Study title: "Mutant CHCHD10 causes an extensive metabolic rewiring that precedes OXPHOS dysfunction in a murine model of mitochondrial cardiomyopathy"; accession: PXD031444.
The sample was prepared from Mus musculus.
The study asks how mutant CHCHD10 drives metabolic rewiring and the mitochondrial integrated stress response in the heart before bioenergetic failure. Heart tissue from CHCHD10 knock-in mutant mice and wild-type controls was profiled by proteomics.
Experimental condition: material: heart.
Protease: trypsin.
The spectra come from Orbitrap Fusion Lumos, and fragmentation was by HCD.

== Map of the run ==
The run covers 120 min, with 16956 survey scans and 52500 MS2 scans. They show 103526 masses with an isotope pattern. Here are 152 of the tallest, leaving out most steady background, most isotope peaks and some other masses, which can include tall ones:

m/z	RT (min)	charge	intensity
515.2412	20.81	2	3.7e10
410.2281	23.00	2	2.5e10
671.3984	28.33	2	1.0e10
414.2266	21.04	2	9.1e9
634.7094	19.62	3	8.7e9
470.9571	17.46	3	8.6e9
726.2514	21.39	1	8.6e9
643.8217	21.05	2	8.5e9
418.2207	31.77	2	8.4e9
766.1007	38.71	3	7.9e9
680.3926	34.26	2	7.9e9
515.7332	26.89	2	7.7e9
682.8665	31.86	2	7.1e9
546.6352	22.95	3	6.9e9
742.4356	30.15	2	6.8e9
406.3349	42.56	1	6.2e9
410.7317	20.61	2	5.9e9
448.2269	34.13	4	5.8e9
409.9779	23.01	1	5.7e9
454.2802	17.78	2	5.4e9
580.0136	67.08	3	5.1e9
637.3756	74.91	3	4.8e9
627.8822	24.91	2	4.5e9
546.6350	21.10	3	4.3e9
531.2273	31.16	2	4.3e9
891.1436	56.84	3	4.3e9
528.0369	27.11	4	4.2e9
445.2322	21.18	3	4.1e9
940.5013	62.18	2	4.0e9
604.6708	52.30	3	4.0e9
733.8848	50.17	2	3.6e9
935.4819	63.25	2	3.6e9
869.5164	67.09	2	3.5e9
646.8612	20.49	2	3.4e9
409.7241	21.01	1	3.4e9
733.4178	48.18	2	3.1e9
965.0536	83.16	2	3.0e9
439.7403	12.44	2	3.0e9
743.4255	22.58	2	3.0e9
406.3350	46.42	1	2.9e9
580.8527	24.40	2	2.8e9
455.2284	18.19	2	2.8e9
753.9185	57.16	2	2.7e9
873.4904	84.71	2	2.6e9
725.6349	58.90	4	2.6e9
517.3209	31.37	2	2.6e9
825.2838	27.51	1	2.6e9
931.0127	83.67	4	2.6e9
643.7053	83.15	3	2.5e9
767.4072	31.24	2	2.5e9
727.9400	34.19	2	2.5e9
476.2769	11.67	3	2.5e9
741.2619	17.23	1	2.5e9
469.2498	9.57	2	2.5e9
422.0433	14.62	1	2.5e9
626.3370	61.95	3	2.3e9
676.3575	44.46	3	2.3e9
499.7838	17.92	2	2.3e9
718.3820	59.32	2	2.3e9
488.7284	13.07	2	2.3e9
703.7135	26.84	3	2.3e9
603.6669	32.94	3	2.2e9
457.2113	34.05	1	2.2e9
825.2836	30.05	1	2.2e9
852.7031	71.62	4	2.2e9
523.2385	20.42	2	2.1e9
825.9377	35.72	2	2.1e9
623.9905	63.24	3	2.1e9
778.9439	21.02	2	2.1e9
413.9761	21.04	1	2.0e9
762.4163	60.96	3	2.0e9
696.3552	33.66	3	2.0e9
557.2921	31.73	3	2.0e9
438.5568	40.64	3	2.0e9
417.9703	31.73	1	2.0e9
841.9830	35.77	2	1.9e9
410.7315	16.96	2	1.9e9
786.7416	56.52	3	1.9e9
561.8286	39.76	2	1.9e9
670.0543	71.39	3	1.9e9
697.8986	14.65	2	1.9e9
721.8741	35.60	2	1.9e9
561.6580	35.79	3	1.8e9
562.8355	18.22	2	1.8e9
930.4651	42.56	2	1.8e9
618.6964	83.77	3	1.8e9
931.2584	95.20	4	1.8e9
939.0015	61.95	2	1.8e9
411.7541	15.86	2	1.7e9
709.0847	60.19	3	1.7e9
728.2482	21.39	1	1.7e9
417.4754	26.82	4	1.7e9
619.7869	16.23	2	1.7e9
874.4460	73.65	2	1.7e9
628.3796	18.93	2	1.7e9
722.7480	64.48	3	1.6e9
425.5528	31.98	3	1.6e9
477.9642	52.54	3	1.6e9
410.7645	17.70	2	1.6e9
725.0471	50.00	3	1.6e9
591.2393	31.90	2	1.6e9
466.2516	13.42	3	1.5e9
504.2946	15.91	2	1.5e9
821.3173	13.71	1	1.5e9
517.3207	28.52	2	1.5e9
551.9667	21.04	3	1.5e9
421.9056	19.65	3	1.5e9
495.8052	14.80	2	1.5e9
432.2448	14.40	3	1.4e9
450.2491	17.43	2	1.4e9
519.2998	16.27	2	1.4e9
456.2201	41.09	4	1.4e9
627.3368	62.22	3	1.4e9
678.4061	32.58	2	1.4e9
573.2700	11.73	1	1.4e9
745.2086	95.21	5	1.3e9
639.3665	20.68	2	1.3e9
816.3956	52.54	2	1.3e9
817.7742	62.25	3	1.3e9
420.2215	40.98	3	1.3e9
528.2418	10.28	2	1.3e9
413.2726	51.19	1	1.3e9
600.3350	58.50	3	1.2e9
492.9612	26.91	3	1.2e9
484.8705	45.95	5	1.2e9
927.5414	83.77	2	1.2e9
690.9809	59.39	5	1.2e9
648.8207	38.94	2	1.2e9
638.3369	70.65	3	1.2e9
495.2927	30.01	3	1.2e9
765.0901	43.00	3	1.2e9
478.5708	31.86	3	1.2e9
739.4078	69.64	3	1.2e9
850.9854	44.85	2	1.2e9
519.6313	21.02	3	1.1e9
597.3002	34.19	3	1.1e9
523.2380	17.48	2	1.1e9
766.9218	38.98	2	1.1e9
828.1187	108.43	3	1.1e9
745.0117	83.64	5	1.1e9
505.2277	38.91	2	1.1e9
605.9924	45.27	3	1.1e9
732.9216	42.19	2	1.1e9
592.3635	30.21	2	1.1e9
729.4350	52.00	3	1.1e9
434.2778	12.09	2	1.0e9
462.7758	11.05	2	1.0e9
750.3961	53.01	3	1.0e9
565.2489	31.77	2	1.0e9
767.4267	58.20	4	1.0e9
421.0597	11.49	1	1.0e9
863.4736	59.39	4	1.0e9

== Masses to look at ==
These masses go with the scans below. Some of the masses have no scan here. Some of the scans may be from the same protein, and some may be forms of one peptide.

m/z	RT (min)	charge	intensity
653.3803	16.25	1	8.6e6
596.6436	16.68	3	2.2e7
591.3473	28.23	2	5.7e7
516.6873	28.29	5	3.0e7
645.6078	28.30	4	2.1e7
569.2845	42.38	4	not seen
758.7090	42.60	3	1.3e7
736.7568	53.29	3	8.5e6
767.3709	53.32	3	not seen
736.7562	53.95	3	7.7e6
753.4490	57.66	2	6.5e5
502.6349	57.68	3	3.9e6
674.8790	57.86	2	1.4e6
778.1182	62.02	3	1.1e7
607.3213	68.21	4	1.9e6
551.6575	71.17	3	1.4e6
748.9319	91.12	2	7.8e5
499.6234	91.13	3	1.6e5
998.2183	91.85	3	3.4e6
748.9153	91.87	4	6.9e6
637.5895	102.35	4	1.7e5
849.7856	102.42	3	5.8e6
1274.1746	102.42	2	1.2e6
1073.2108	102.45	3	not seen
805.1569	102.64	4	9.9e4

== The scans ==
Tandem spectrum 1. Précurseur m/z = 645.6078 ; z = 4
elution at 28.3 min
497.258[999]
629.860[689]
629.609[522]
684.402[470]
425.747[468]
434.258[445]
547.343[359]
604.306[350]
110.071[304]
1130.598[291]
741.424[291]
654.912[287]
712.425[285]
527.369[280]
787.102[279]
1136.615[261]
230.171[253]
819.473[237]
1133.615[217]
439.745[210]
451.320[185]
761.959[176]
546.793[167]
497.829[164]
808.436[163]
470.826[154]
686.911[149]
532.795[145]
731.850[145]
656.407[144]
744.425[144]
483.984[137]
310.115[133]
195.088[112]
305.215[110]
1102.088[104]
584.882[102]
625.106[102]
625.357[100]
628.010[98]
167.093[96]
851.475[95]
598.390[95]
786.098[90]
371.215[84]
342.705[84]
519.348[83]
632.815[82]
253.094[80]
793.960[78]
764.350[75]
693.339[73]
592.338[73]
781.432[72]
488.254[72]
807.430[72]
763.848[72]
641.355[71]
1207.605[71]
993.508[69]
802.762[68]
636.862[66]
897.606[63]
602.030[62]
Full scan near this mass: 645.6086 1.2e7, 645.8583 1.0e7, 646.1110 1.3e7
Peptide: [+304.2071]-EIHGHDVDGM[+15.9949]DLGK[+304.2071]K[+304.2071] (prob. 0.99)
Assignments:
497.258[999] b6^2
629.860[689] precursor-CH4SO^4 isotope
629.609[522] precursor-CH4SO^4
684.402[470] b3
425.747[468] ?
434.258[445] b1
547.343[359] b2
604.306[350] b8^2
110.071[304] imm. H
1130.598[291] ?
741.424[291] b4
654.912[287] y7-CH4SO^2
712.425[285] y8-CH4SO^2
527.369[280] y4^2
787.102[279] ?
1136.615[261] ?
230.171[253] ?
819.473[237] y10-CH4SO^2
1133.615[217] ?
439.745[210] b5^2
451.320[185] y1
761.959[176] y9-CH4SO^2
546.793[167] b7^2
497.829[164] ?
808.436[163] ?
470.826[154] y3^2
686.911[149] y7^2
532.795[145] ?
731.850[145] ?
656.407[144] a3
744.425[144] y8^2
483.984[137] ?
310.115[133] internal GHD
195.088[112] internal HG
305.215[110] intact tag
1102.088[104] ?
584.882[102] y5^2
625.106[102] ?
625.357[100] ?
628.010[98] ?
167.093[96] internal HG-CO
851.475[95] y10^2
598.390[95] ?
786.098[90] ?
371.215[84] b4^2
342.705[84] b3^2
519.348[83] a2
632.815[82] b9^2
253.094[80] internal HD
793.960[78] y9^2
764.350[75] b11^2 isotope
693.339[73] ?
592.338[73] ?
781.432[72] ?
488.254[72] b6-H2O^2
807.430[72] ?
763.848[72] b11^2
641.355[71] precursor-NH3^4
1207.605[71] b8
993.508[69] b6
802.762[68] ?
636.862[66] ?
897.606[63] ?
602.030[62] ?

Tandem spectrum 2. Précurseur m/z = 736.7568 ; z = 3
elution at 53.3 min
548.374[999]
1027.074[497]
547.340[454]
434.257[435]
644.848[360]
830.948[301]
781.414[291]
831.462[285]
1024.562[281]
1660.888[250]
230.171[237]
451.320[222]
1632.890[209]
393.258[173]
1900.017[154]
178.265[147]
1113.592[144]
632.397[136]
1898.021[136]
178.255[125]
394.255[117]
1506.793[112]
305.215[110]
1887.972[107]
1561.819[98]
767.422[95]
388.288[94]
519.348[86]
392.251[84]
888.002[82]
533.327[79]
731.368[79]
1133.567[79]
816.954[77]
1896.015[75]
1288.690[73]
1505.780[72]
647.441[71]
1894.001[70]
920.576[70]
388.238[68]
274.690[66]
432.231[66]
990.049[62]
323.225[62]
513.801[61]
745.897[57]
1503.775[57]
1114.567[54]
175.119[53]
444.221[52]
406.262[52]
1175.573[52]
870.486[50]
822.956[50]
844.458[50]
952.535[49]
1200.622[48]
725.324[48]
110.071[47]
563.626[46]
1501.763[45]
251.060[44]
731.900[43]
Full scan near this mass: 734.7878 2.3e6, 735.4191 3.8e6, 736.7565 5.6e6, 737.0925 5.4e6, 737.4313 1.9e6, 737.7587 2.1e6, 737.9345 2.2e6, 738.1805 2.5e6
Peptide: [+304.2071]-EIPPERFN[+0.9840]TTAVPK[+304.2071] (prob. 0.98)
Assignments:
548.374[999] y2
1027.074[497] ?
547.340[454] b2
434.257[435] b1
644.848[360] b8^2
830.948[301] b12^2
781.414[291] b11^2
831.462[285] y12^2
1024.562[281] ?
1660.888[250] b12
230.171[237] ?
451.320[222] y1
1632.890[209] a12
393.258[173] ?
1900.017[154] ?
178.265[147] ?
1113.592[144] ?
632.397[136] ?
1898.021[136] ?
178.255[125] ?
394.255[117] ?
1506.793[112] ?
305.215[110] intact tag
1887.972[107] ?
1561.819[98] b11
767.422[95] ?
388.288[94] ?
519.348[86] a2
392.251[84] ?
888.002[82] y13^2
533.327[79] ?
731.368[79] ?
1133.567[79] ?
816.954[77] ?
1896.015[75] ?
1288.690[73] b8
1505.780[72] ?
647.441[71] y3
1894.001[70] ?
920.576[70] y6
388.238[68] ?
274.690[66] y2^2
432.231[66] ?
990.049[62] ?
323.225[62] ?
513.801[61] b6^2
745.897[57] b10^2
1503.775[57] ?
1114.567[54] ?
175.119[53] ?
444.221[52] ?
406.262[52] a1
1175.573[52] ?
870.486[50] b5
822.956[50] y12-NH3^2
844.458[50] ?
952.535[49] ?
1200.622[48] ?
725.324[48] ?
110.071[47] ?
563.626[46] ?
1501.763[45] ?
251.060[44] ?
731.900[43] ?

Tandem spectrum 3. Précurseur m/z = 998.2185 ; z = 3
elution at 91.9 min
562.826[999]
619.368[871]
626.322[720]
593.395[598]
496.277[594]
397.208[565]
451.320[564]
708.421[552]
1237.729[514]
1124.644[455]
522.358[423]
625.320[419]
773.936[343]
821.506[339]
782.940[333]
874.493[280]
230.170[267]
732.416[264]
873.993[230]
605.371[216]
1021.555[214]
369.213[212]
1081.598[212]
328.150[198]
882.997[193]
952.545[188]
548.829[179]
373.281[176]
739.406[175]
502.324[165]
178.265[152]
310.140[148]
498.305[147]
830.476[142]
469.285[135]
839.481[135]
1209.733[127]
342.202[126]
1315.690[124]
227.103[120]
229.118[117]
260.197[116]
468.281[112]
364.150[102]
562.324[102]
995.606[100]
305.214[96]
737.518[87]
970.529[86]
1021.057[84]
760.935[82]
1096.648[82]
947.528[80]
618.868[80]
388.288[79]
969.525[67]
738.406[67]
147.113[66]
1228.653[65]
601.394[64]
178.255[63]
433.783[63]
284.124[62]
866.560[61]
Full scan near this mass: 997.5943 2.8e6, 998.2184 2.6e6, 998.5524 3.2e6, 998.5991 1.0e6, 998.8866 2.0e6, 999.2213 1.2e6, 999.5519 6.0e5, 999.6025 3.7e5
Peptide: [+304.2071]-K[+304.2071]EEEIPETISFEMLDAAK[+304.2071] (prob. 0.99)
Assignments:
562.826[999] b4^2
619.368[871] b5^2
626.322[720] ?
593.395[598] y3
496.277[594] ?
397.208[565] ?
451.320[564] y1
708.421[552] y4
1237.729[514] b5
1124.644[455] b4
522.358[423] y2
625.320[419] ?
773.936[343] b8-H2O^2
821.506[339] y5
782.940[333] b8^2
874.493[280] b10-H2O^2 isotope
230.170[267] ?
732.416[264] b7^2
873.993[230] b10-H2O^2
605.371[216] ?
1021.555[214] ?
369.213[212] ?
1081.598[212] y7
328.150[198] internal PET
882.997[193] b10^2
952.545[188] y6
548.829[179] ?
373.281[176] ?
739.406[175] ?
502.324[165] ?
178.265[152] ?
310.140[148] internal PET-H2O
498.305[147] b3^2
830.476[142] b9-H2O^2
469.285[135] ?
839.481[135] b9^2
1209.733[127] a5
342.202[126] ?
1315.690[124] y9
227.103[120] internal PE
229.118[117] internal LD
260.197[116] ?
468.281[112] ?
364.150[102] internal SFE
562.324[102] ?
995.606[100] b3
305.214[96] intact tag
737.518[87] b1
970.529[86] ?
1021.057[84] b12^2
760.935[82] ?
1096.648[82] a4
947.528[80] b11-H2O^2
618.868[80] ?
388.288[79] ?
969.525[67] ?
738.406[67] ?
147.113[66] ?
1228.653[65] y8
601.394[64] ?
178.255[63] ?
433.783[63] b2^2
284.124[62] ?
866.560[61] b2

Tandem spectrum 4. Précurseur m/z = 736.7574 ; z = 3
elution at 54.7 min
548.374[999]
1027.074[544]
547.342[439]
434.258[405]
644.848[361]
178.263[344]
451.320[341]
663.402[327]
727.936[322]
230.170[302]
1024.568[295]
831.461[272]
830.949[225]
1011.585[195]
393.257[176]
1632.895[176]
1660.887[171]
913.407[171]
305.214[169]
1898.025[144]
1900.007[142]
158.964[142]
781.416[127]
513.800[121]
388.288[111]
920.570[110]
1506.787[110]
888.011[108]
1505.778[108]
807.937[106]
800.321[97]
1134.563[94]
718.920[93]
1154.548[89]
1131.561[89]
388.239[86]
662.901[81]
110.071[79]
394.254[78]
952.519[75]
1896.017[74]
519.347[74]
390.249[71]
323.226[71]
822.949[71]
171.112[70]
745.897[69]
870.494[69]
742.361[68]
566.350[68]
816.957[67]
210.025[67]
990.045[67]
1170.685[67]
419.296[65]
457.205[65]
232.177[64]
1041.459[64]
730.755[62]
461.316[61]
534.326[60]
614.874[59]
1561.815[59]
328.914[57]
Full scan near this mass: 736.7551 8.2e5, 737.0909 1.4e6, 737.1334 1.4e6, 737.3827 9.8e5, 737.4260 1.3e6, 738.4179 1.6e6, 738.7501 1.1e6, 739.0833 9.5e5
Same precursor as scan 2. Recurring here: scan 2's b11^2, b12, b12^2, y1, y2, y6, y12^2 and y13^2.
Peptide: [+304.2071]-EIPPERFN[+0.9840]TTAVPK[+304.2071] (prob. 0.98)
Assignments:
548.374[999] y2
1027.074[544] ?
547.342[439] b2
434.258[405] b1
644.848[361] b8^2
178.263[344] ?
451.320[341] y1
663.402[327] ?
727.936[322] ?
230.170[302] ?
1024.568[295] ?
831.461[272] y12^2
830.949[225] b12^2
1011.585[195] ?
393.257[176] ?
1632.895[176] a12
1660.887[171] b12
913.407[171] ?
305.214[169] intact tag
1898.025[144] ?
1900.007[142] ?
158.964[142] ?
781.416[127] b11^2
513.800[121] b6^2
388.288[111] ?
920.570[110] y6
1506.787[110] ?
888.011[108] y13^2
1505.778[108] ?
807.937[106] ?
800.321[97] ?
1134.563[94] ?
718.920[93] ?
1154.548[89] ?
1131.561[89] ?
388.239[86] ?
662.901[81] ?
110.071[79] ?
394.254[78] ?
952.519[75] ?
1896.017[74] ?
519.347[74] a2
390.249[71] ?
323.226[71] ?
822.949[71] y12-NH3^2
171.112[70] internal AV
745.897[69] b10^2
870.494[69] b5
742.361[68] ?
566.350[68] ?
816.957[67] ?
210.025[67] ?
990.045[67] ?
1170.685[67] ?
419.296[65] ?
457.205[65] ?
232.177[64] ?
1041.459[64] ?
730.755[62] precursor-H2O^3
461.316[61] ?
534.326[60] ?
614.874[59] ?
1561.815[59] b11
328.914[57] ?

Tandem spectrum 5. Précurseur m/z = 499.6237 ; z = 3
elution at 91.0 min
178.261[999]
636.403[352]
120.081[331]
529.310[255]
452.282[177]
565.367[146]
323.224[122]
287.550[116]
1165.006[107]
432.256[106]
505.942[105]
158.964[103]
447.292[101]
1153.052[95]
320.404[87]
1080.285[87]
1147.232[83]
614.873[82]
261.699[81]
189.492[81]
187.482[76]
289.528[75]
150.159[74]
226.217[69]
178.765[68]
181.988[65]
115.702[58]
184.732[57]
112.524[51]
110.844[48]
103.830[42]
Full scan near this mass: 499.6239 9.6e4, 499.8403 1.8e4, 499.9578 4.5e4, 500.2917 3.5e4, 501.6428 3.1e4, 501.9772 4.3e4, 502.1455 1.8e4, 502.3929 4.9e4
Peptide: [+304.2071]-FLAFANPLSGR (prob. 0.99)
Assignments:
178.261[999] ?
636.403[352] b3
120.081[331] imm. F
529.310[255] y5
452.282[177] b1
565.367[146] b2
323.224[122] ?
287.550[116] ?
1165.006[107] ?
432.256[106] y4
505.942[105] ?
158.964[103] ?
447.292[101] ?
1153.052[95] ?
320.404[87] ?
1080.285[87] ?
1147.232[83] ?
614.873[82] ?
261.699[81] ?
189.492[81] ?
187.482[76] ?
289.528[75] ?
150.159[74] ?
226.217[69] ?
178.765[68] ?
181.988[65] ?
115.702[58] ?
184.732[57] ?
112.524[51] ?
110.844[48] ?
103.830[42] ?

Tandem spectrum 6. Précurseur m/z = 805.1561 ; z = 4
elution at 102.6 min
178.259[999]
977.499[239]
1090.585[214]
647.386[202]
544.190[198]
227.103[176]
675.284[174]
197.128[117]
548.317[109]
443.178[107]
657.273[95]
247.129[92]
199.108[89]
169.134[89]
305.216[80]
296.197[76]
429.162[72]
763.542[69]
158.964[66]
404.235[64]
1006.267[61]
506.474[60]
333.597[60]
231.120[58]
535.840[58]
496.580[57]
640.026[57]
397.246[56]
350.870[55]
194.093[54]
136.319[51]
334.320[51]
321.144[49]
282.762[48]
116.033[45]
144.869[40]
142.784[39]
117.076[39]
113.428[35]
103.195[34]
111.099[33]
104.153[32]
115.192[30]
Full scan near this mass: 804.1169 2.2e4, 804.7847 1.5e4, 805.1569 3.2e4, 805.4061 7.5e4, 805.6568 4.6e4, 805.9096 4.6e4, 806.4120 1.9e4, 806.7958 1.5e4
Peptide: [+304.2071]-GWVSENIPVVITTEPTEDATVPESDDL (prob. 0.60)
Assignments:
178.259[999] ?
977.499[239] b6
1090.585[214] b7
647.386[202] b3
544.190[198] internal PESDD
227.103[176] ?
675.284[174] y6
197.128[117] ?
548.317[109] b2
443.178[107] internal PTED
657.273[95] y6-H2O
247.129[92] y2
199.108[89] ?
169.134[89] ?
305.216[80] intact tag
296.197[76] internal PVV
429.162[72] internal PESD
763.542[69] ?
158.964[66] ?
404.235[64] ?
1006.267[61] ?
506.474[60] ?
333.597[60] ?
231.120[58] ?
535.840[58] ?
496.580[57] ?
640.026[57] ?
397.246[56] ?
350.870[55] ?
194.093[54] ?
136.319[51] ?
334.320[51] ?
321.144[49] ?
282.762[48] ?
116.033[45] ?
144.869[40] ?
142.784[39] ?
117.076[39] ?
113.428[35] ?
103.195[34] ?
111.099[33] ?
104.153[32] ?
115.192[30] ?

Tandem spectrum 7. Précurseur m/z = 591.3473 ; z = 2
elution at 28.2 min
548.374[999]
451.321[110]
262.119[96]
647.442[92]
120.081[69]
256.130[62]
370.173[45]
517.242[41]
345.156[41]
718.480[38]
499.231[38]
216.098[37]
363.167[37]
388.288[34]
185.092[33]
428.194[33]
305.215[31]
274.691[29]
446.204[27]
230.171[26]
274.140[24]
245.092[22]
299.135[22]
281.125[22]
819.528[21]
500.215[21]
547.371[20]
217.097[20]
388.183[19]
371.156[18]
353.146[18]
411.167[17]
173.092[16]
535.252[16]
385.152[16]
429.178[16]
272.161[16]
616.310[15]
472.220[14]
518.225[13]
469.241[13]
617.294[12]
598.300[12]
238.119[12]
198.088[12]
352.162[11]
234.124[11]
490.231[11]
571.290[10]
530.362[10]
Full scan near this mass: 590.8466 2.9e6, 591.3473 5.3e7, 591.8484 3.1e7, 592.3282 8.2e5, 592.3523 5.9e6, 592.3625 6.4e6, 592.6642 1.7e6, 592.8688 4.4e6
Against scan 2, the neutral mass is about 1026.57 Da lighter. Shared peaks include that scan's y1, y2 and y3. Shifted by that mass: that scan's b8 to 262.119 (b2 here), b11 to 535.252 (b5 here).
Peptide: FNTTAVPK[+304.2071] (prob. 0.99)
Assignments:
548.374[999] y2
451.321[110] y1
262.119[96] b2
647.442[92] y3
120.081[69] imm. F
256.130[62] internal TTA-H2O
370.173[45] ?
517.242[41] b5-H2O
345.156[41] b3-H2O
718.480[38] y4
499.231[38] ?
216.098[37] internal NT
363.167[37] b3
388.288[34] ?
185.092[33] ?
428.194[33] ?
305.215[31] intact tag
274.691[29] ?
446.204[27] b4-H2O
230.171[26] ?
274.140[24] internal TTA
245.092[22] b2-NH3
299.135[22] ?
281.125[22] ?
819.528[21] y5
500.215[21] ?
547.371[20] ?
217.097[20] ?
388.183[19] internal NTTA
371.156[18] ?
353.146[18] ?
411.167[17] ?
173.092[16] internal TA
535.252[16] b5
385.152[16] ?
429.178[16] ?
272.161[16] internal TAV
616.310[15] b6-H2O
472.220[14] ?
518.225[13] b5-NH3
469.241[13] ?
617.294[12] b6-NH3
598.300[12] ?
238.119[12] ?
198.088[12] internal NT-H2O
352.162[11] ?
234.124[11] a2
490.231[11] ?
571.290[10] ?
530.362[10] y2-H2O

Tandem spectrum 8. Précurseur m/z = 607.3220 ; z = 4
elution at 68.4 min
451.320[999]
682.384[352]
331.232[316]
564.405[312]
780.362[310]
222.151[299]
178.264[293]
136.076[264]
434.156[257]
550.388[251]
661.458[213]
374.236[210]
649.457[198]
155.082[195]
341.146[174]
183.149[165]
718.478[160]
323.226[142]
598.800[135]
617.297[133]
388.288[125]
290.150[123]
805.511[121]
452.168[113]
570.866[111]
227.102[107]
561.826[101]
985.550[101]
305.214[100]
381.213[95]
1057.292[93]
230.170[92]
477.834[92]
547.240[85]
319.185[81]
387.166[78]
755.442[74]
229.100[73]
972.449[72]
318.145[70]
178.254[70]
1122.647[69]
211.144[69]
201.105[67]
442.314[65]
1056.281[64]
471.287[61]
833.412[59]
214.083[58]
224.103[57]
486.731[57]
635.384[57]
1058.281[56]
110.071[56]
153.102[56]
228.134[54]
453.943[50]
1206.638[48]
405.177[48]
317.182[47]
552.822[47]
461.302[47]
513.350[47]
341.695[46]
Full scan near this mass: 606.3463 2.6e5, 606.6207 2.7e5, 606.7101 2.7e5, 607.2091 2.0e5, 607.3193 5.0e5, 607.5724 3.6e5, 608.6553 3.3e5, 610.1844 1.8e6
Peptide: [+304.2071]-S[+79.9663]PPNPENIAPGYSGPLK[+304.2071] (prob. 0.99)
Assignments:
451.320[999] y1
682.384[352] b4-H3PO4
331.232[316] y3^2
564.405[312] y2
780.362[310] b4
222.151[299] ?
178.264[293] ?
136.076[264] imm. Y
434.156[257] ?
550.388[251] ?
661.458[213] y3
374.236[210] ?
649.457[198] ?
155.082[195] ?
341.146[174] internal NPE
183.149[165] ?
718.478[160] y4
323.226[142] ?
598.800[135] ?
617.297[133] ?
388.288[125] ?
290.150[123] ?
805.511[121] y5
452.168[113] ?
570.866[111] ?
227.102[107] ?
561.826[101] y8^2
985.550[101] ?
305.214[100] intact tag
381.213[95] ?
1057.292[93] ?
230.170[92] ?
477.834[92] ?
547.240[85] ?
319.185[81] ?
387.166[78] ?
755.442[74] ?
229.100[73] ?
972.449[72] ?
318.145[70] internal PGY
178.254[70] ?
1122.647[69] y8
211.144[69] ?
201.105[67] ?
442.314[65] ?
1056.281[64] ?
471.287[61] b2-H3PO4
833.412[59] ?
214.083[58] ?
224.103[57] ?
486.731[57] ?
635.384[57] ?
1058.281[56] ?
110.071[56] ?
153.102[56] ?
228.134[54] ?
453.943[50] ?
1206.638[48] b9-H3PO4
405.177[48] internal PGYS
317.182[47] ?
552.822[47] y8-H2O^2
461.302[47] ?
513.350[47] ?
341.695[46] ?

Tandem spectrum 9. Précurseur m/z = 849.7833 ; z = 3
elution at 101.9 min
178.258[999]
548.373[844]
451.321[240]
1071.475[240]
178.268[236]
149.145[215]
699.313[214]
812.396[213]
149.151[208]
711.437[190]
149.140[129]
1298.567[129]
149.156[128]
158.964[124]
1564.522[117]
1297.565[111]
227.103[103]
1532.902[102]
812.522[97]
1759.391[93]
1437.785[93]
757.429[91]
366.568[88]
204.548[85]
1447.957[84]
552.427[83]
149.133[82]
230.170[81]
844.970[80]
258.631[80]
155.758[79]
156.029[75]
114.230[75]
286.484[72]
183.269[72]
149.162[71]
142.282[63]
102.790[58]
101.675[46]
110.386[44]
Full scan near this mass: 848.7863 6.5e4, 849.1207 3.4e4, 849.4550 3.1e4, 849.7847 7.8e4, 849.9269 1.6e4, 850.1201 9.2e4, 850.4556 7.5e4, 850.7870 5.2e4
Peptide: SPWEQAIGSDPELLEALYPK[+304.2071] (prob. 0.90)
Assignments:
178.258[999] ?
548.373[844] y2
451.321[240] y1
1071.475[240] b10
178.268[236] ?
149.145[215] ?
699.313[214] b6
812.396[213] b7
149.151[208] ?
711.437[190] y3
149.140[129] ?
1298.567[129] b12 isotope
149.156[128] ?
158.964[124] ?
1564.522[117] ?
1297.565[111] b12
227.103[103] ?
1532.902[102] ?
812.522[97] ?
1759.391[93] ?
1437.785[93] ?
757.429[91] ?
366.568[88] ?
204.548[85] ?
1447.957[84] ?
552.427[83] ?
149.133[82] ?
230.170[81] ?
844.970[80] ?
258.631[80] ?
155.758[79] ?
156.029[75] ?
114.230[75] ?
286.484[72] ?
183.269[72] ?
149.162[71] ?
142.282[63] ?
102.790[58] ?
101.675[46] ?
110.386[44] ?

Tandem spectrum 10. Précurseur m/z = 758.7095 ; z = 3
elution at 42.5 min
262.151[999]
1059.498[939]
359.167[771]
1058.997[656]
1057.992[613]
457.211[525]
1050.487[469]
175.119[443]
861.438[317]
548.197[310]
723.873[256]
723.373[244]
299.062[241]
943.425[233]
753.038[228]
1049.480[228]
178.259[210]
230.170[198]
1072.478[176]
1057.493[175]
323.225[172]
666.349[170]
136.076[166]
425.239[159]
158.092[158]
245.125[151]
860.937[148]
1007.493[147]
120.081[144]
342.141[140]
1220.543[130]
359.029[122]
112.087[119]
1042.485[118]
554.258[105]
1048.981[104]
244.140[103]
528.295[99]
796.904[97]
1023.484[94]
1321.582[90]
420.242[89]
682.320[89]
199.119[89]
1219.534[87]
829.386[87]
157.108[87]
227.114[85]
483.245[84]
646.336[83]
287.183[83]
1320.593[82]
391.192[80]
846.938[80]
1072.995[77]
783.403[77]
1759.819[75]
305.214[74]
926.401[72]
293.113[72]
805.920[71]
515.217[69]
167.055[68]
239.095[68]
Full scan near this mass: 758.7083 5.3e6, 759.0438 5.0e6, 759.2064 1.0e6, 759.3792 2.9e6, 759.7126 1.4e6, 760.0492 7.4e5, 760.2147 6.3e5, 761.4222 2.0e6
Peptide: RSDK[+304.2071]YTFENFQYESR (prob. 0.99)
Assignments:
262.151[999] y2
1059.498[939] y14^2
359.167[771] b3
1058.997[656] ?
1057.992[613] ?
457.211[525] ?
1050.487[469] ?
175.119[443] y1
861.438[317] ?
548.197[310] ?
723.873[256] b9^2 isotope
723.373[244] b9^2
299.062[241] ?
943.425[233] y7
753.038[228] precursor-NH3^3
1049.480[228] ?
178.259[210] ?
230.170[198] ?
1072.478[176] y8
1057.493[175] ?
323.225[172] ?
666.349[170] b8^2
136.076[166] imm. Y
425.239[159] ?
158.092[158] y1-NH3
245.125[151] y2-NH3
860.937[148] b11^2
1007.493[147] y13-NH3^2
120.081[144] imm. F
342.141[140] b3-NH3
1220.543[130] y9 isotope
359.029[122] ?
112.087[119] imm. R-NH3
1042.485[118] ?
554.258[105] y4
1048.981[104] ?
244.140[103] b2
528.295[99] b6^2
796.904[97] b10^2
1023.484[94] ?
1321.582[90] ?
420.242[89] ?
682.320[89] y5
199.119[89] ?
1219.534[87] y9
829.386[87] y6
157.108[87] y1-H2O
227.114[85] b2-NH3
483.245[84] ?
646.336[83] ?
287.183[83] ?
1320.593[82] y10
391.192[80] y3
846.938[80] ?
1072.995[77] ?
783.403[77] ?
1759.819[75] ?
305.214[74] intact tag
926.401[72] y7-NH3
293.113[72] internal YE
805.920[71] ?
515.217[69] ?
167.055[68] ?
239.095[68] ?

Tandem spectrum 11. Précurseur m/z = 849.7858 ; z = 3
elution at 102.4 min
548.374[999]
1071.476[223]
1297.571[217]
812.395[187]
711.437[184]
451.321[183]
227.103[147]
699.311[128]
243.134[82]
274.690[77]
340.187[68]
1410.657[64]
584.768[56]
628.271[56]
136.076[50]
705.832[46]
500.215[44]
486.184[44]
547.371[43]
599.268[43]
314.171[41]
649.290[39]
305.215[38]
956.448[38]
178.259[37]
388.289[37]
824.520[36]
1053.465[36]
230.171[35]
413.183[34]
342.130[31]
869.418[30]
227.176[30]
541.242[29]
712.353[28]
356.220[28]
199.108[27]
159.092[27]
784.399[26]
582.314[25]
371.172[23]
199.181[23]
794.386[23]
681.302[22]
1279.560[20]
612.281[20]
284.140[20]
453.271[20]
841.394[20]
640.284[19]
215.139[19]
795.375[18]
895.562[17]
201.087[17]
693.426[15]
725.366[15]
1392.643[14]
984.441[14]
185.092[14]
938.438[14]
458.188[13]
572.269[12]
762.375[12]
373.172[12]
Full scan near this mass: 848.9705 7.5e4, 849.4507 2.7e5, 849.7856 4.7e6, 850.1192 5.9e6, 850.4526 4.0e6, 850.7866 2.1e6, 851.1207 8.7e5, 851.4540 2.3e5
Same precursor as scan 9. Recurring here: that scan's b6, b7, b10, b12, y1, y2 and y3.
Peptide: SPWEQAIGSDPELLEALYPK[+304.2071] (prob. 0.98)
Assignments:
548.374[999] y2
1071.476[223] b10
1297.571[217] b12
812.395[187] b7
711.437[184] y3
451.321[183] y1
227.103[147] internal PE
699.311[128] b6
243.134[82] internal EL
274.690[77] y2^2
340.187[68] internal PEL
1410.657[64] b13
584.768[56] ?
628.271[56] b5
136.076[50] imm. Y
705.832[46] ?
500.215[44] b4
486.184[44] ?
547.371[43] ?
599.268[43] ?
314.171[41] internal LEA
649.290[39] ?
305.215[38] intact tag
956.448[38] b9
178.259[37] ?
388.289[37] ?
824.520[36] y4
1053.465[36] b10-H2O
230.171[35] ?
413.183[34] internal PWE
342.130[31] internal DPE
869.418[30] b8
227.176[30] internal LL
541.242[29] internal PWEQ
712.353[28] ?
356.220[28] y3^2
199.108[27] internal PE-CO
159.092[27] imm. W
784.399[26] a7
582.314[25] internal PELLE
371.172[23] b3
199.181[23] internal LL-CO
794.386[23] b7-H2O
681.302[22] b6-H2O
1279.560[20] b12-H2O
612.281[20] internal PWEQA
284.140[20] internal PW
453.271[20] internal PELL
841.394[20] ?
640.284[19] ?
215.139[19] internal EL-CO
795.375[18] b7-NH3
895.562[17] y5
201.087[17] internal EA
693.426[15] y3-H2O
725.366[15] internal PWEQAI
1392.643[14] b13-H2O
984.441[14] ?
185.092[14] b2
938.438[14] b9-H2O
458.188[13] ?
572.269[12] ?
762.375[12] ?
373.172[12] internal IGSD

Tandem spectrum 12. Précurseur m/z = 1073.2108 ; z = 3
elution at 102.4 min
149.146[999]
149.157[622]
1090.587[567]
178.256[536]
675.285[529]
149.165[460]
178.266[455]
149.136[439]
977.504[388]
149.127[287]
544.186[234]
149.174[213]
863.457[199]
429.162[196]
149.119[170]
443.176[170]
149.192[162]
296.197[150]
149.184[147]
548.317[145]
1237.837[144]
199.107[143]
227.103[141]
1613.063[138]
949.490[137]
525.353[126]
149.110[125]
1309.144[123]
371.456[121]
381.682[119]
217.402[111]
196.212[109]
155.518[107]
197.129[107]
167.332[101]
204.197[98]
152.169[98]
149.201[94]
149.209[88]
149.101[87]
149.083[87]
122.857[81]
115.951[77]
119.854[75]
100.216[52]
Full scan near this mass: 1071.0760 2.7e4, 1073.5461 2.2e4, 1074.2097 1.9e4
Peptide: [+304.2071]-GWVSENIPVVITTEPTEDATVPESDDL (prob. 0.60)
Assignments:
149.146[999] ?
149.157[622] ?
1090.587[567] b7
178.256[536] ?
675.285[529] y6
149.165[460] ?
178.266[455] ?
149.136[439] ?
977.504[388] b6
149.127[287] ?
544.186[234] ?
149.174[213] ?
863.457[199] b5
429.162[196] ?
149.119[170] ?
443.176[170] ?
149.192[162] ?
296.197[150] ?
149.184[147] ?
548.317[145] b2
1237.837[144] ?
199.107[143] ?
227.103[141] ?
1613.063[138] ?
949.490[137] ?
525.353[126] ?
149.110[125] ?
1309.144[123] ?
371.456[121] ?
381.682[119] ?
217.402[111] ?
196.212[109] ?
155.518[107] ?
197.129[107] ?
167.332[101] ?
204.197[98] ?
152.169[98] ?
149.201[94] ?
149.209[88] ?
149.101[87] ?
149.083[87] ?
122.857[81] ?
115.951[77] ?
119.854[75] ?
100.216[52] ?

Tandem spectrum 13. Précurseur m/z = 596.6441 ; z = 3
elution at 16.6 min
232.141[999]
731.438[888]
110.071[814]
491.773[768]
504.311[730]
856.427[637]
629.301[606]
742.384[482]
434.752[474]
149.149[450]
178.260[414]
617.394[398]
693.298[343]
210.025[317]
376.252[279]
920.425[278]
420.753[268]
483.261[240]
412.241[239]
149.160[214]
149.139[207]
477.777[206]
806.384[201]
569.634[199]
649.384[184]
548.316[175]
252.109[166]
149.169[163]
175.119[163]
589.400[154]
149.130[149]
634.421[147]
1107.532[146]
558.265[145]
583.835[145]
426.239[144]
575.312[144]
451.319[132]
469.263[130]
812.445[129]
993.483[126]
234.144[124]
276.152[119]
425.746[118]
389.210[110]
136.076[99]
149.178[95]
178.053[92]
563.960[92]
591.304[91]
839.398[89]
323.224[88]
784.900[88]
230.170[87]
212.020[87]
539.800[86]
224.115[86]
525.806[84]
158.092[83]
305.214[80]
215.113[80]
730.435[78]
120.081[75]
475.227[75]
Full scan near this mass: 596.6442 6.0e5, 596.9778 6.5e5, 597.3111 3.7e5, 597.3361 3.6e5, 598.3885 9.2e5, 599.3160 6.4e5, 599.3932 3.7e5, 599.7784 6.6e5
Peptide: [+304.2071]-AQINHNIAM[+15.9949]QN[+0.9840]GR (prob. 0.98)
Assignments:
232.141[999] y2
731.438[888] b4
110.071[814] imm. H
491.773[768] b6^2
504.311[730] b2
856.427[637] y8-CH4SO
629.301[606] y6-CH4SO
742.384[482] y7-CH4SO
434.752[474] b5^2
149.149[450] ?
178.260[414] ?
617.394[398] b3
693.298[343] y6
210.025[317] ?
376.252[279] b1
920.425[278] y8
420.753[268] ?
483.261[240] b6-NH3^2
412.241[239] ?
149.160[214] ?
149.139[207] ?
477.777[206] ?
806.384[201] y7
569.634[199] ?
649.384[184] ?
548.316[175] b7^2
252.109[166] internal NH
149.169[163] ?
175.119[163] y1
589.400[154] a3
149.130[149] ?
634.421[147] ?
1107.532[146] y10-CH4SO
558.265[145] y5-CH4SO
583.835[145] b8^2
426.239[144] b5-NH3^2
575.312[144] precursor-CH4SO^3
451.319[132] ?
469.263[130] ?
812.445[129] ?
993.483[126] y9-CH4SO
234.144[124] ?
276.152[119] ?
425.746[118] b5-H2O^2
389.210[110] ?
136.076[99] ?
149.178[95] ?
178.053[92] ?
563.960[92] ?
591.304[91] ?
839.398[89] ?
323.224[88] ?
784.900[88] ?
230.170[87] ?
212.020[87] ?
539.800[86] b7-NH3^2
224.115[86] internal NH-CO
525.806[84] ?
158.092[83] y1-NH3
305.214[80] intact tag
215.113[80] y2-NH3
730.435[78] ?
120.081[75] ?
475.227[75] y4

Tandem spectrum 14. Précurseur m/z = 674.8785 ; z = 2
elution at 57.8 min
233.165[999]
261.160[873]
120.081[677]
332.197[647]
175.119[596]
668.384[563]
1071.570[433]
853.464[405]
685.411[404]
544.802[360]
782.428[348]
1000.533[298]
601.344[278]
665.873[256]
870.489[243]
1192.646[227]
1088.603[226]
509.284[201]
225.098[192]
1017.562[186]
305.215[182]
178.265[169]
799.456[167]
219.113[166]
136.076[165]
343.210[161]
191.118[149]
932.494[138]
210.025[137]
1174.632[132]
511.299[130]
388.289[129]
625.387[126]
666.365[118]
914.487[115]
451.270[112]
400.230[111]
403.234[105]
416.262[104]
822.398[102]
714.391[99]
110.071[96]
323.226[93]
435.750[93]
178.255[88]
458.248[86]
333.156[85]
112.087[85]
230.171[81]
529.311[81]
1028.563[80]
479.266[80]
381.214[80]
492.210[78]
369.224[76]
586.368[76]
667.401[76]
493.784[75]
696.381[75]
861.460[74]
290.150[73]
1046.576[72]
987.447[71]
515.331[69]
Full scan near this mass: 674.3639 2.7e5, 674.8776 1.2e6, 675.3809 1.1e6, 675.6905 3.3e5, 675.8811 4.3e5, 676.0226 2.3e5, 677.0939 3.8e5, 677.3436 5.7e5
Peptide: FLAFANPLSGRR (prob. 0.99)
Assignments:
233.165[999] a2
261.160[873] b2
120.081[677] imm. F
332.197[647] b3
175.119[596] y1
668.384[563] y6-NH3
1071.570[433] y10-NH3
853.464[405] y8-NH3
685.411[404] y6
544.802[360] y10^2
782.428[348] y7-NH3
1000.533[298] b10-H2O
601.344[278] y11^2
665.873[256] precursor-H2O^2
870.489[243] y8
1192.646[227] ?
1088.603[226] y10
509.284[201] y9^2
225.098[192] ?
1017.562[186] y9
305.215[182] ?
178.265[169] ?
799.456[167] y7
219.113[166] internal AF
136.076[165] ?
343.210[161] y6^2
191.118[149] internal AF-CO
932.494[138] ?
210.025[137] ?
1174.632[132] b11
511.299[130] internal PLSGR
388.289[129] ?
625.387[126] ?
666.365[118] precursor-NH3^2
914.487[115] ?
451.270[112] a4
400.230[111] y7^2
403.234[105] internal LAFA
416.262[104] ?
822.398[102] ?
714.391[99] ?
110.071[96] ?
323.226[93] ?
435.750[93] y8^2
178.255[88] ?
458.248[86] y4-NH3
333.156[85] internal FAN
112.087[85] imm. R-NH3
230.171[81] ?
529.311[81] ?
1028.563[80] ?
479.266[80] b4
381.214[80] ?
492.210[78] ?
369.224[76] ?
586.368[76] ?
667.401[76] y6-H2O
493.784[75] ?
696.381[75] ?
861.460[74] ?
290.150[73] internal AFA
1046.576[72] ?
987.447[71] ?
515.331[69] ?

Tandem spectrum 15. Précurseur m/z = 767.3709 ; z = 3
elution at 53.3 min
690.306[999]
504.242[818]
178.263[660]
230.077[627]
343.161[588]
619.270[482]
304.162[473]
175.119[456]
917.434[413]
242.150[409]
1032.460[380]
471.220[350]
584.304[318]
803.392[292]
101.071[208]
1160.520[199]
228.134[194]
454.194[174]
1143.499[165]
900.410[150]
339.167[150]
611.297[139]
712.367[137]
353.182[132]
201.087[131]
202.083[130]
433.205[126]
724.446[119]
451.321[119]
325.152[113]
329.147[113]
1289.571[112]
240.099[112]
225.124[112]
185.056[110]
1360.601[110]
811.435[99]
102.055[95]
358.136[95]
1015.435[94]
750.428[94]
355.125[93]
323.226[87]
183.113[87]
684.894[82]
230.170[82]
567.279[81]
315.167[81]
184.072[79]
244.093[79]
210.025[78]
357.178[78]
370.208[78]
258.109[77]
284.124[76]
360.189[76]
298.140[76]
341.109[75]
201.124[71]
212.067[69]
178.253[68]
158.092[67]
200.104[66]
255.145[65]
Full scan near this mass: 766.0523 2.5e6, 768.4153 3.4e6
Peptide: no peptide assigned

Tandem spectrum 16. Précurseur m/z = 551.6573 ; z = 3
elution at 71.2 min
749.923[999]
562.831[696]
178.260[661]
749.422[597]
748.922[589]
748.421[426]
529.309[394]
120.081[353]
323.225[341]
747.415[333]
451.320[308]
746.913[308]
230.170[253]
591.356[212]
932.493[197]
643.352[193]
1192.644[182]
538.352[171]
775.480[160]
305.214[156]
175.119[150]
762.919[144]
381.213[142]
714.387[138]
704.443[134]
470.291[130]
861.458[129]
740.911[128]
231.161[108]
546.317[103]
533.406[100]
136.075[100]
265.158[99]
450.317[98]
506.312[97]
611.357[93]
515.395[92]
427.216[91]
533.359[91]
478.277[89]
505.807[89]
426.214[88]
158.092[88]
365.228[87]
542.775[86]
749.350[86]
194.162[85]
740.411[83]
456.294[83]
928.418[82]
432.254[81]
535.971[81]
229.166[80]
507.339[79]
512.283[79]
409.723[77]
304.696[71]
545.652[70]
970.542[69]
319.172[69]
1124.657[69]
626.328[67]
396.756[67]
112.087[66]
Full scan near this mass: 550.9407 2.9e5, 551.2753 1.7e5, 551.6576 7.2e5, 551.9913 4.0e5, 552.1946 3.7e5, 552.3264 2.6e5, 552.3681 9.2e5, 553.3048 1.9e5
Peptide: [+304.2071]-RFLAFANPLSGR (prob. 0.99)
Assignments:
749.923[999] ?
562.831[696] b7^2
178.260[661] ?
749.422[597] ?
748.922[589] ?
748.421[426] ?
529.309[394] y5
120.081[353] imm. F
323.225[341] ?
747.415[333] ?
451.320[308] ?
746.913[308] ?
230.170[253] ?
591.356[212] b2-NH3
932.493[197] y9
643.352[193] y6
1192.644[182] y11
538.352[171] ?
775.480[160] b4-NH3
305.214[156] intact tag
175.119[150] y1
762.919[144] ?
381.213[142] ?
714.387[138] y7
704.443[134] b3-NH3
470.291[130] b5^2
861.458[129] y8
740.911[128] ?
231.161[108] b1^2
546.317[103] ?
533.406[100] ?
136.075[100] ?
265.158[99] y5^2
450.317[98] ?
506.312[97] b6^2 isotope
611.357[93] b8^2
515.395[92] ?
427.216[91] ?
533.359[91] ?
478.277[89] ?
505.807[89] b6^2
426.214[88] ?
158.092[88] y1-NH3
365.228[87] ?
542.775[86] ?
749.350[86] ?
194.162[85] ?
740.411[83] ?
456.294[83] ?
928.418[82] ?
432.254[81] y4
535.971[81] ?
229.166[80] ?
507.339[79] ?
512.283[79] y5-NH3
409.723[77] ?
304.696[71] b2^2
545.652[70] precursor-H2O^3
970.542[69] ?
319.172[69] y3
1124.657[69] b7
626.328[67] y6-NH3
396.756[67] b4^2
112.087[66] imm. R-NH3

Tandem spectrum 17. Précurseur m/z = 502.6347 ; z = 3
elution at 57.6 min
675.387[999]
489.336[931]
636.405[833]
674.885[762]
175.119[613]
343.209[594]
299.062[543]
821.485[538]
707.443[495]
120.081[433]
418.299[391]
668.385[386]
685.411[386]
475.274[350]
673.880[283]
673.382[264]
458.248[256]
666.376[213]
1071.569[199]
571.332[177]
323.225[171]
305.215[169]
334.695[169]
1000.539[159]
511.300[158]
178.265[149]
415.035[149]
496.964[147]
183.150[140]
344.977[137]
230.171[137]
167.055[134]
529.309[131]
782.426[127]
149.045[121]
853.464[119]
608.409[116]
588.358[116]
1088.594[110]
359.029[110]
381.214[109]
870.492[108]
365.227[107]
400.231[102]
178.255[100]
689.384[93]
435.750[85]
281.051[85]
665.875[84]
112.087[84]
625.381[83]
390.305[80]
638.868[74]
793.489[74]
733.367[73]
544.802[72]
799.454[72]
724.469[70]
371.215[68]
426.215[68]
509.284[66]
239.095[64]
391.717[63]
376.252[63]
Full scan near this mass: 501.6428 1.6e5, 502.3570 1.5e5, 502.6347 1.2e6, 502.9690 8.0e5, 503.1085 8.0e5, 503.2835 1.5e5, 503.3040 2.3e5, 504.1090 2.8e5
Relative to scan 14, the neutral mass is about 157.14 Da heavier. Recurring here: scan 14's y6^2, y7, y7^2, y8, y8^2, y9^2, y10 and y10^2. Moved by the same mass: scan 14's b2 to 418.299 (b1 here), b3 to 489.336 (b2 here), b4 to 636.405 (b3 here).
Peptide: [+304.2071]-LAFANPLSGRR (prob. 0.99)
Assignments:
675.387[999] ?
489.336[931] b2
636.405[833] b3
674.885[762] ?
175.119[613] y1
343.209[594] y6^2
299.062[543] ?
821.485[538] b5
707.443[495] b4
120.081[433] imm. F
418.299[391] b1
668.385[386] y6-NH3
685.411[386] y6
475.274[350] y4
673.880[283] ?
673.382[264] ?
458.248[256] y4-NH3
666.376[213] ?
1071.569[199] y10-NH3
571.332[177] y5-NH3
323.225[171] ?
305.215[169] intact tag
334.695[169] y6-NH3^2
1000.539[159] y9-NH3
511.300[158] internal PLSGR
178.265[149] ?
415.035[149] ?
496.964[147] precursor-NH3^3
183.150[140] ?
344.977[137] ?
230.171[137] ?
167.055[134] ?
529.309[131] ?
782.426[127] y7-NH3
149.045[121] ?
853.464[119] y8-NH3
608.409[116] a3
588.358[116] y5
1088.594[110] y10
359.029[110] ?
381.214[109] ?
870.492[108] y8
365.227[107] ?
400.231[102] y7^2
178.255[100] ?
689.384[93] ?
435.750[85] y8^2
281.051[85] ?
665.875[84] ?
112.087[84] imm. R-NH3
625.381[83] ?
390.305[80] a1
638.868[74] ?
793.489[74] a5
733.367[73] ?
544.802[72] y10^2
799.454[72] y7
724.469[70] ?
371.215[68] y3-NH3
426.215[68] ?
509.284[66] y9^2
239.095[64] ?
391.717[63] y7-NH3^2
376.252[63] ?

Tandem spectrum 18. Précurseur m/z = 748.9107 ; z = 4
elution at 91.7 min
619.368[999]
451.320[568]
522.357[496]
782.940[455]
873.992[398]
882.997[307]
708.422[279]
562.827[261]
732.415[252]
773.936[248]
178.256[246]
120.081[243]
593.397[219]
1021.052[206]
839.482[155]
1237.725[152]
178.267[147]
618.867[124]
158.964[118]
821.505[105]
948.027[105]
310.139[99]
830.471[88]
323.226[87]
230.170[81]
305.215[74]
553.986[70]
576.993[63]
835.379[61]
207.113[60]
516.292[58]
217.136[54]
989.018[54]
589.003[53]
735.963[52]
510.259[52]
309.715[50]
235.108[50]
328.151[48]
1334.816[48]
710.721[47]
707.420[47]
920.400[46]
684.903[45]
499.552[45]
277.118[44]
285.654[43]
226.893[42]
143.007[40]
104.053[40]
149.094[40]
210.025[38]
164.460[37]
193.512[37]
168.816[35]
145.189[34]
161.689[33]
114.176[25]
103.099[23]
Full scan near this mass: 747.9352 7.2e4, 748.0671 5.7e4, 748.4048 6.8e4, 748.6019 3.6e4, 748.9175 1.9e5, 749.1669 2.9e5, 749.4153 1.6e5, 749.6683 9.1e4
The same neutral mass as scan 3, in a different charge state and at about the same time. Recurring here: scan 3's b9^2, b10^2, b12^2, y1, y2, y3, y4 and y5.
Peptide: [+304.2071]-K[+304.2071]EEEIPETISFEMLDAAK[+304.2071] (prob. 0.90)
Assignments:
619.368[999] b5^2
451.320[568] y1
522.357[496] y2
782.940[455] b8^2
873.992[398] b10-H2O^2
882.997[307] b10^2
708.422[279] y4
562.827[261] b4^2
732.415[252] b7^2
773.936[248] b8-H2O^2
178.256[246] ?
120.081[243] imm. F
593.397[219] y3
1021.052[206] b12^2
839.482[155] b9^2
1237.725[152] b5
178.267[147] ?
618.867[124] ?
158.964[118] ?
821.505[105] y5
948.027[105] b11-NH3^2
310.139[99] internal PET-H2O
830.471[88] b9-H2O^2
323.226[87] ?
230.170[81] ?
305.215[74] intact tag
553.986[70] ?
576.993[63] ?
835.379[61] ?
207.113[60] internal SF-CO
516.292[58] ?
217.136[54] ?
989.018[54] ?
589.003[53] ?
735.963[52] ?
510.259[52] ?
309.715[50] ?
235.108[50] internal SF
328.151[48] internal PET
1334.816[48] ?
710.721[47] ?
707.420[47] ?
920.400[46] ?
684.903[45] ?
499.552[45] ?
277.118[44] internal FE
285.654[43] ?
226.893[42] ?
143.007[40] ?
104.053[40] imm. M
149.094[40] ?
210.025[38] ?
164.460[37] ?
193.512[37] ?
168.816[35] ?
145.189[34] ?
161.689[33] ?
114.176[25] ?
103.099[23] ?

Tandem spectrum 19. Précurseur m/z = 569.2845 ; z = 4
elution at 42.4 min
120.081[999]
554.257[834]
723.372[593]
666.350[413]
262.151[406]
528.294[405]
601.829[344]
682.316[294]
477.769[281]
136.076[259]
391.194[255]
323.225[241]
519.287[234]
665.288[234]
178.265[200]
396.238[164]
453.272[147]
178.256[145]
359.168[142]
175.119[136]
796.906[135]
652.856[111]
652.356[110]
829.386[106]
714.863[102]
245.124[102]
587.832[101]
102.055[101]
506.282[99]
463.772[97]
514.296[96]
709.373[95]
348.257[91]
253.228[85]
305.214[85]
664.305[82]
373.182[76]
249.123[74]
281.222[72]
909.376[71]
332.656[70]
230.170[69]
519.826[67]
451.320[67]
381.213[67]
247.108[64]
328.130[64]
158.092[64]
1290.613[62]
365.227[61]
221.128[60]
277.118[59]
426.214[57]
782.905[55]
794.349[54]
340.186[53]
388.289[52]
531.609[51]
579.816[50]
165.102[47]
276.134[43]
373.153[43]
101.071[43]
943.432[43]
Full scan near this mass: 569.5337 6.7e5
The same neutral mass as scan 10, at another charge and at about the same time. Shared peaks include scan 10's b10^2, y1, y2, y3, y4, y5, y6 and y7.
Peptide: RSDK[+304.2071]YTFENFQYESR (prob. 0.99)
Assignments:
120.081[999] imm. F
554.257[834] y4
723.372[593] b9^2
666.350[413] b8^2
262.151[406] y2
528.294[405] b6^2
601.829[344] b7^2
682.316[294] y5
477.769[281] b5^2
136.076[259] imm. Y
391.194[255] y3
323.225[241] ?
519.287[234] b6-H2O^2
665.288[234] y5-NH3
178.265[200] ?
396.238[164] b4^2
453.272[147] ?
178.256[145] ?
359.168[142] b3
175.119[136] y1
796.906[135] b10^2
652.856[111] ?
652.356[110] ?
829.386[106] y6
714.863[102] b9-NH3^2
245.124[102] y2-NH3
587.832[101] ?
102.055[101] imm. E
506.282[99] ?
463.772[97] ?
514.296[96] ?
709.373[95] ?
348.257[91] ?
253.228[85] ?
305.214[85] intact tag
664.305[82] y5-H2O
373.182[76] y3-H2O
249.123[74] internal TF
281.222[72] ?
909.376[71] ?
332.656[70] y5-H2O^2
230.170[69] ?
519.826[67] ?
451.320[67] ?
381.213[67] ?
247.108[64] ?
328.130[64] ?
158.092[64] y1-NH3
1290.613[62] ?
365.227[61] ?
221.128[60] internal TF-CO
277.118[59] internal FE
426.214[57] ?
782.905[55] ?
794.349[54] ?
340.186[53] ?
388.289[52] ?
531.609[51] b10^3
579.816[50] ?
165.102[47] ?
276.134[43] internal FQ
373.153[43] ?
101.071[43] imm. Q
943.432[43] y7

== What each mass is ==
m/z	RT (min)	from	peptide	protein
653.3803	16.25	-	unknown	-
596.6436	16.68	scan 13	[+304.2071]-AQINHNIAM[+15.9949]QN[+0.9840]GR	Myoz2
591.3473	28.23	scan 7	FNTTAVPK[+304.2071]	Myoz2
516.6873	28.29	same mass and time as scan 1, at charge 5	[+304.2071]-EIHGHDVDGM[+15.9949]DLGK[+304.2071]K[+304.2071]	Myoz2
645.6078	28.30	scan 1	[+304.2071]-EIHGHDVDGM[+15.9949]DLGK[+304.2071]K[+304.2071]	Myoz2
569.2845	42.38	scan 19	RSDK[+304.2071]YTFENFQYESR	Myoz2
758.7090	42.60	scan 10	RSDK[+304.2071]YTFENFQYESR	Myoz2
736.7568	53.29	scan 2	[+304.2071]-EIPPERFN[+0.9840]TTAVPK[+304.2071]	Myoz2
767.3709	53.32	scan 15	unknown	-
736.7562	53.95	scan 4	[+304.2071]-EIPPERFN[+0.9840]TTAVPK[+304.2071]	Myoz2
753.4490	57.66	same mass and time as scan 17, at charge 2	[+304.2071]-LAFANPLSGRR	Myoz2
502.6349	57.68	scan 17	[+304.2071]-LAFANPLSGRR	Myoz2
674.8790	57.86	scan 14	FLAFANPLSGRR	Myoz2
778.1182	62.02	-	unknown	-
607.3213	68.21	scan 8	[+304.2071]-S[+79.9663]PPNPENIAPGYSGPLK[+304.2071]	Myoz2
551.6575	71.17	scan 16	[+304.2071]-RFLAFANPLSGR	Myoz2
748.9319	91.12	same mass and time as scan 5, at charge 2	[+304.2071]-FLAFANPLSGR	Myoz2
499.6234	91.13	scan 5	[+304.2071]-FLAFANPLSGR	Myoz2
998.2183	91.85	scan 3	[+304.2071]-K[+304.2071]EEEIPETISFEMLDAAK[+304.2071]	Fam162a
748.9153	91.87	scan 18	[+304.2071]-K[+304.2071]EEEIPETISFEMLDAAK[+304.2071]	Fam162a
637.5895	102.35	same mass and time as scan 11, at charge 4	SPWEQAIGSDPELLEALYPK[+304.2071]	Myoz2
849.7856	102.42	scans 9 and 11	SPWEQAIGSDPELLEALYPK[+304.2071]	Myoz2
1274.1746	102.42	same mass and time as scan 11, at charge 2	SPWEQAIGSDPELLEALYPK[+304.2071]	Myoz2
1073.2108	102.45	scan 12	[+304.2071]-GWVSENIPVVITTEPTEDATVPESDDL (uncertain)	Myoz2, if the peptide is right
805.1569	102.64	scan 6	[+304.2071]-GWVSENIPVVITTEPTEDATVPESDDL (uncertain)	Myoz2, if the peptide is right

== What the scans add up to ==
- Scans 1, 2, 4, 5, 7, 8, 9, 10, 11, 13, 14, 16, 17 and 19: 11 peptides of Myozenin-2 (Myoz2, Q9JJW5). These scans cover residues 21-35, 64-91, 116-146, 150-169 and 218-230 of its 264 residues. Scans 6 and 12 may belong here too.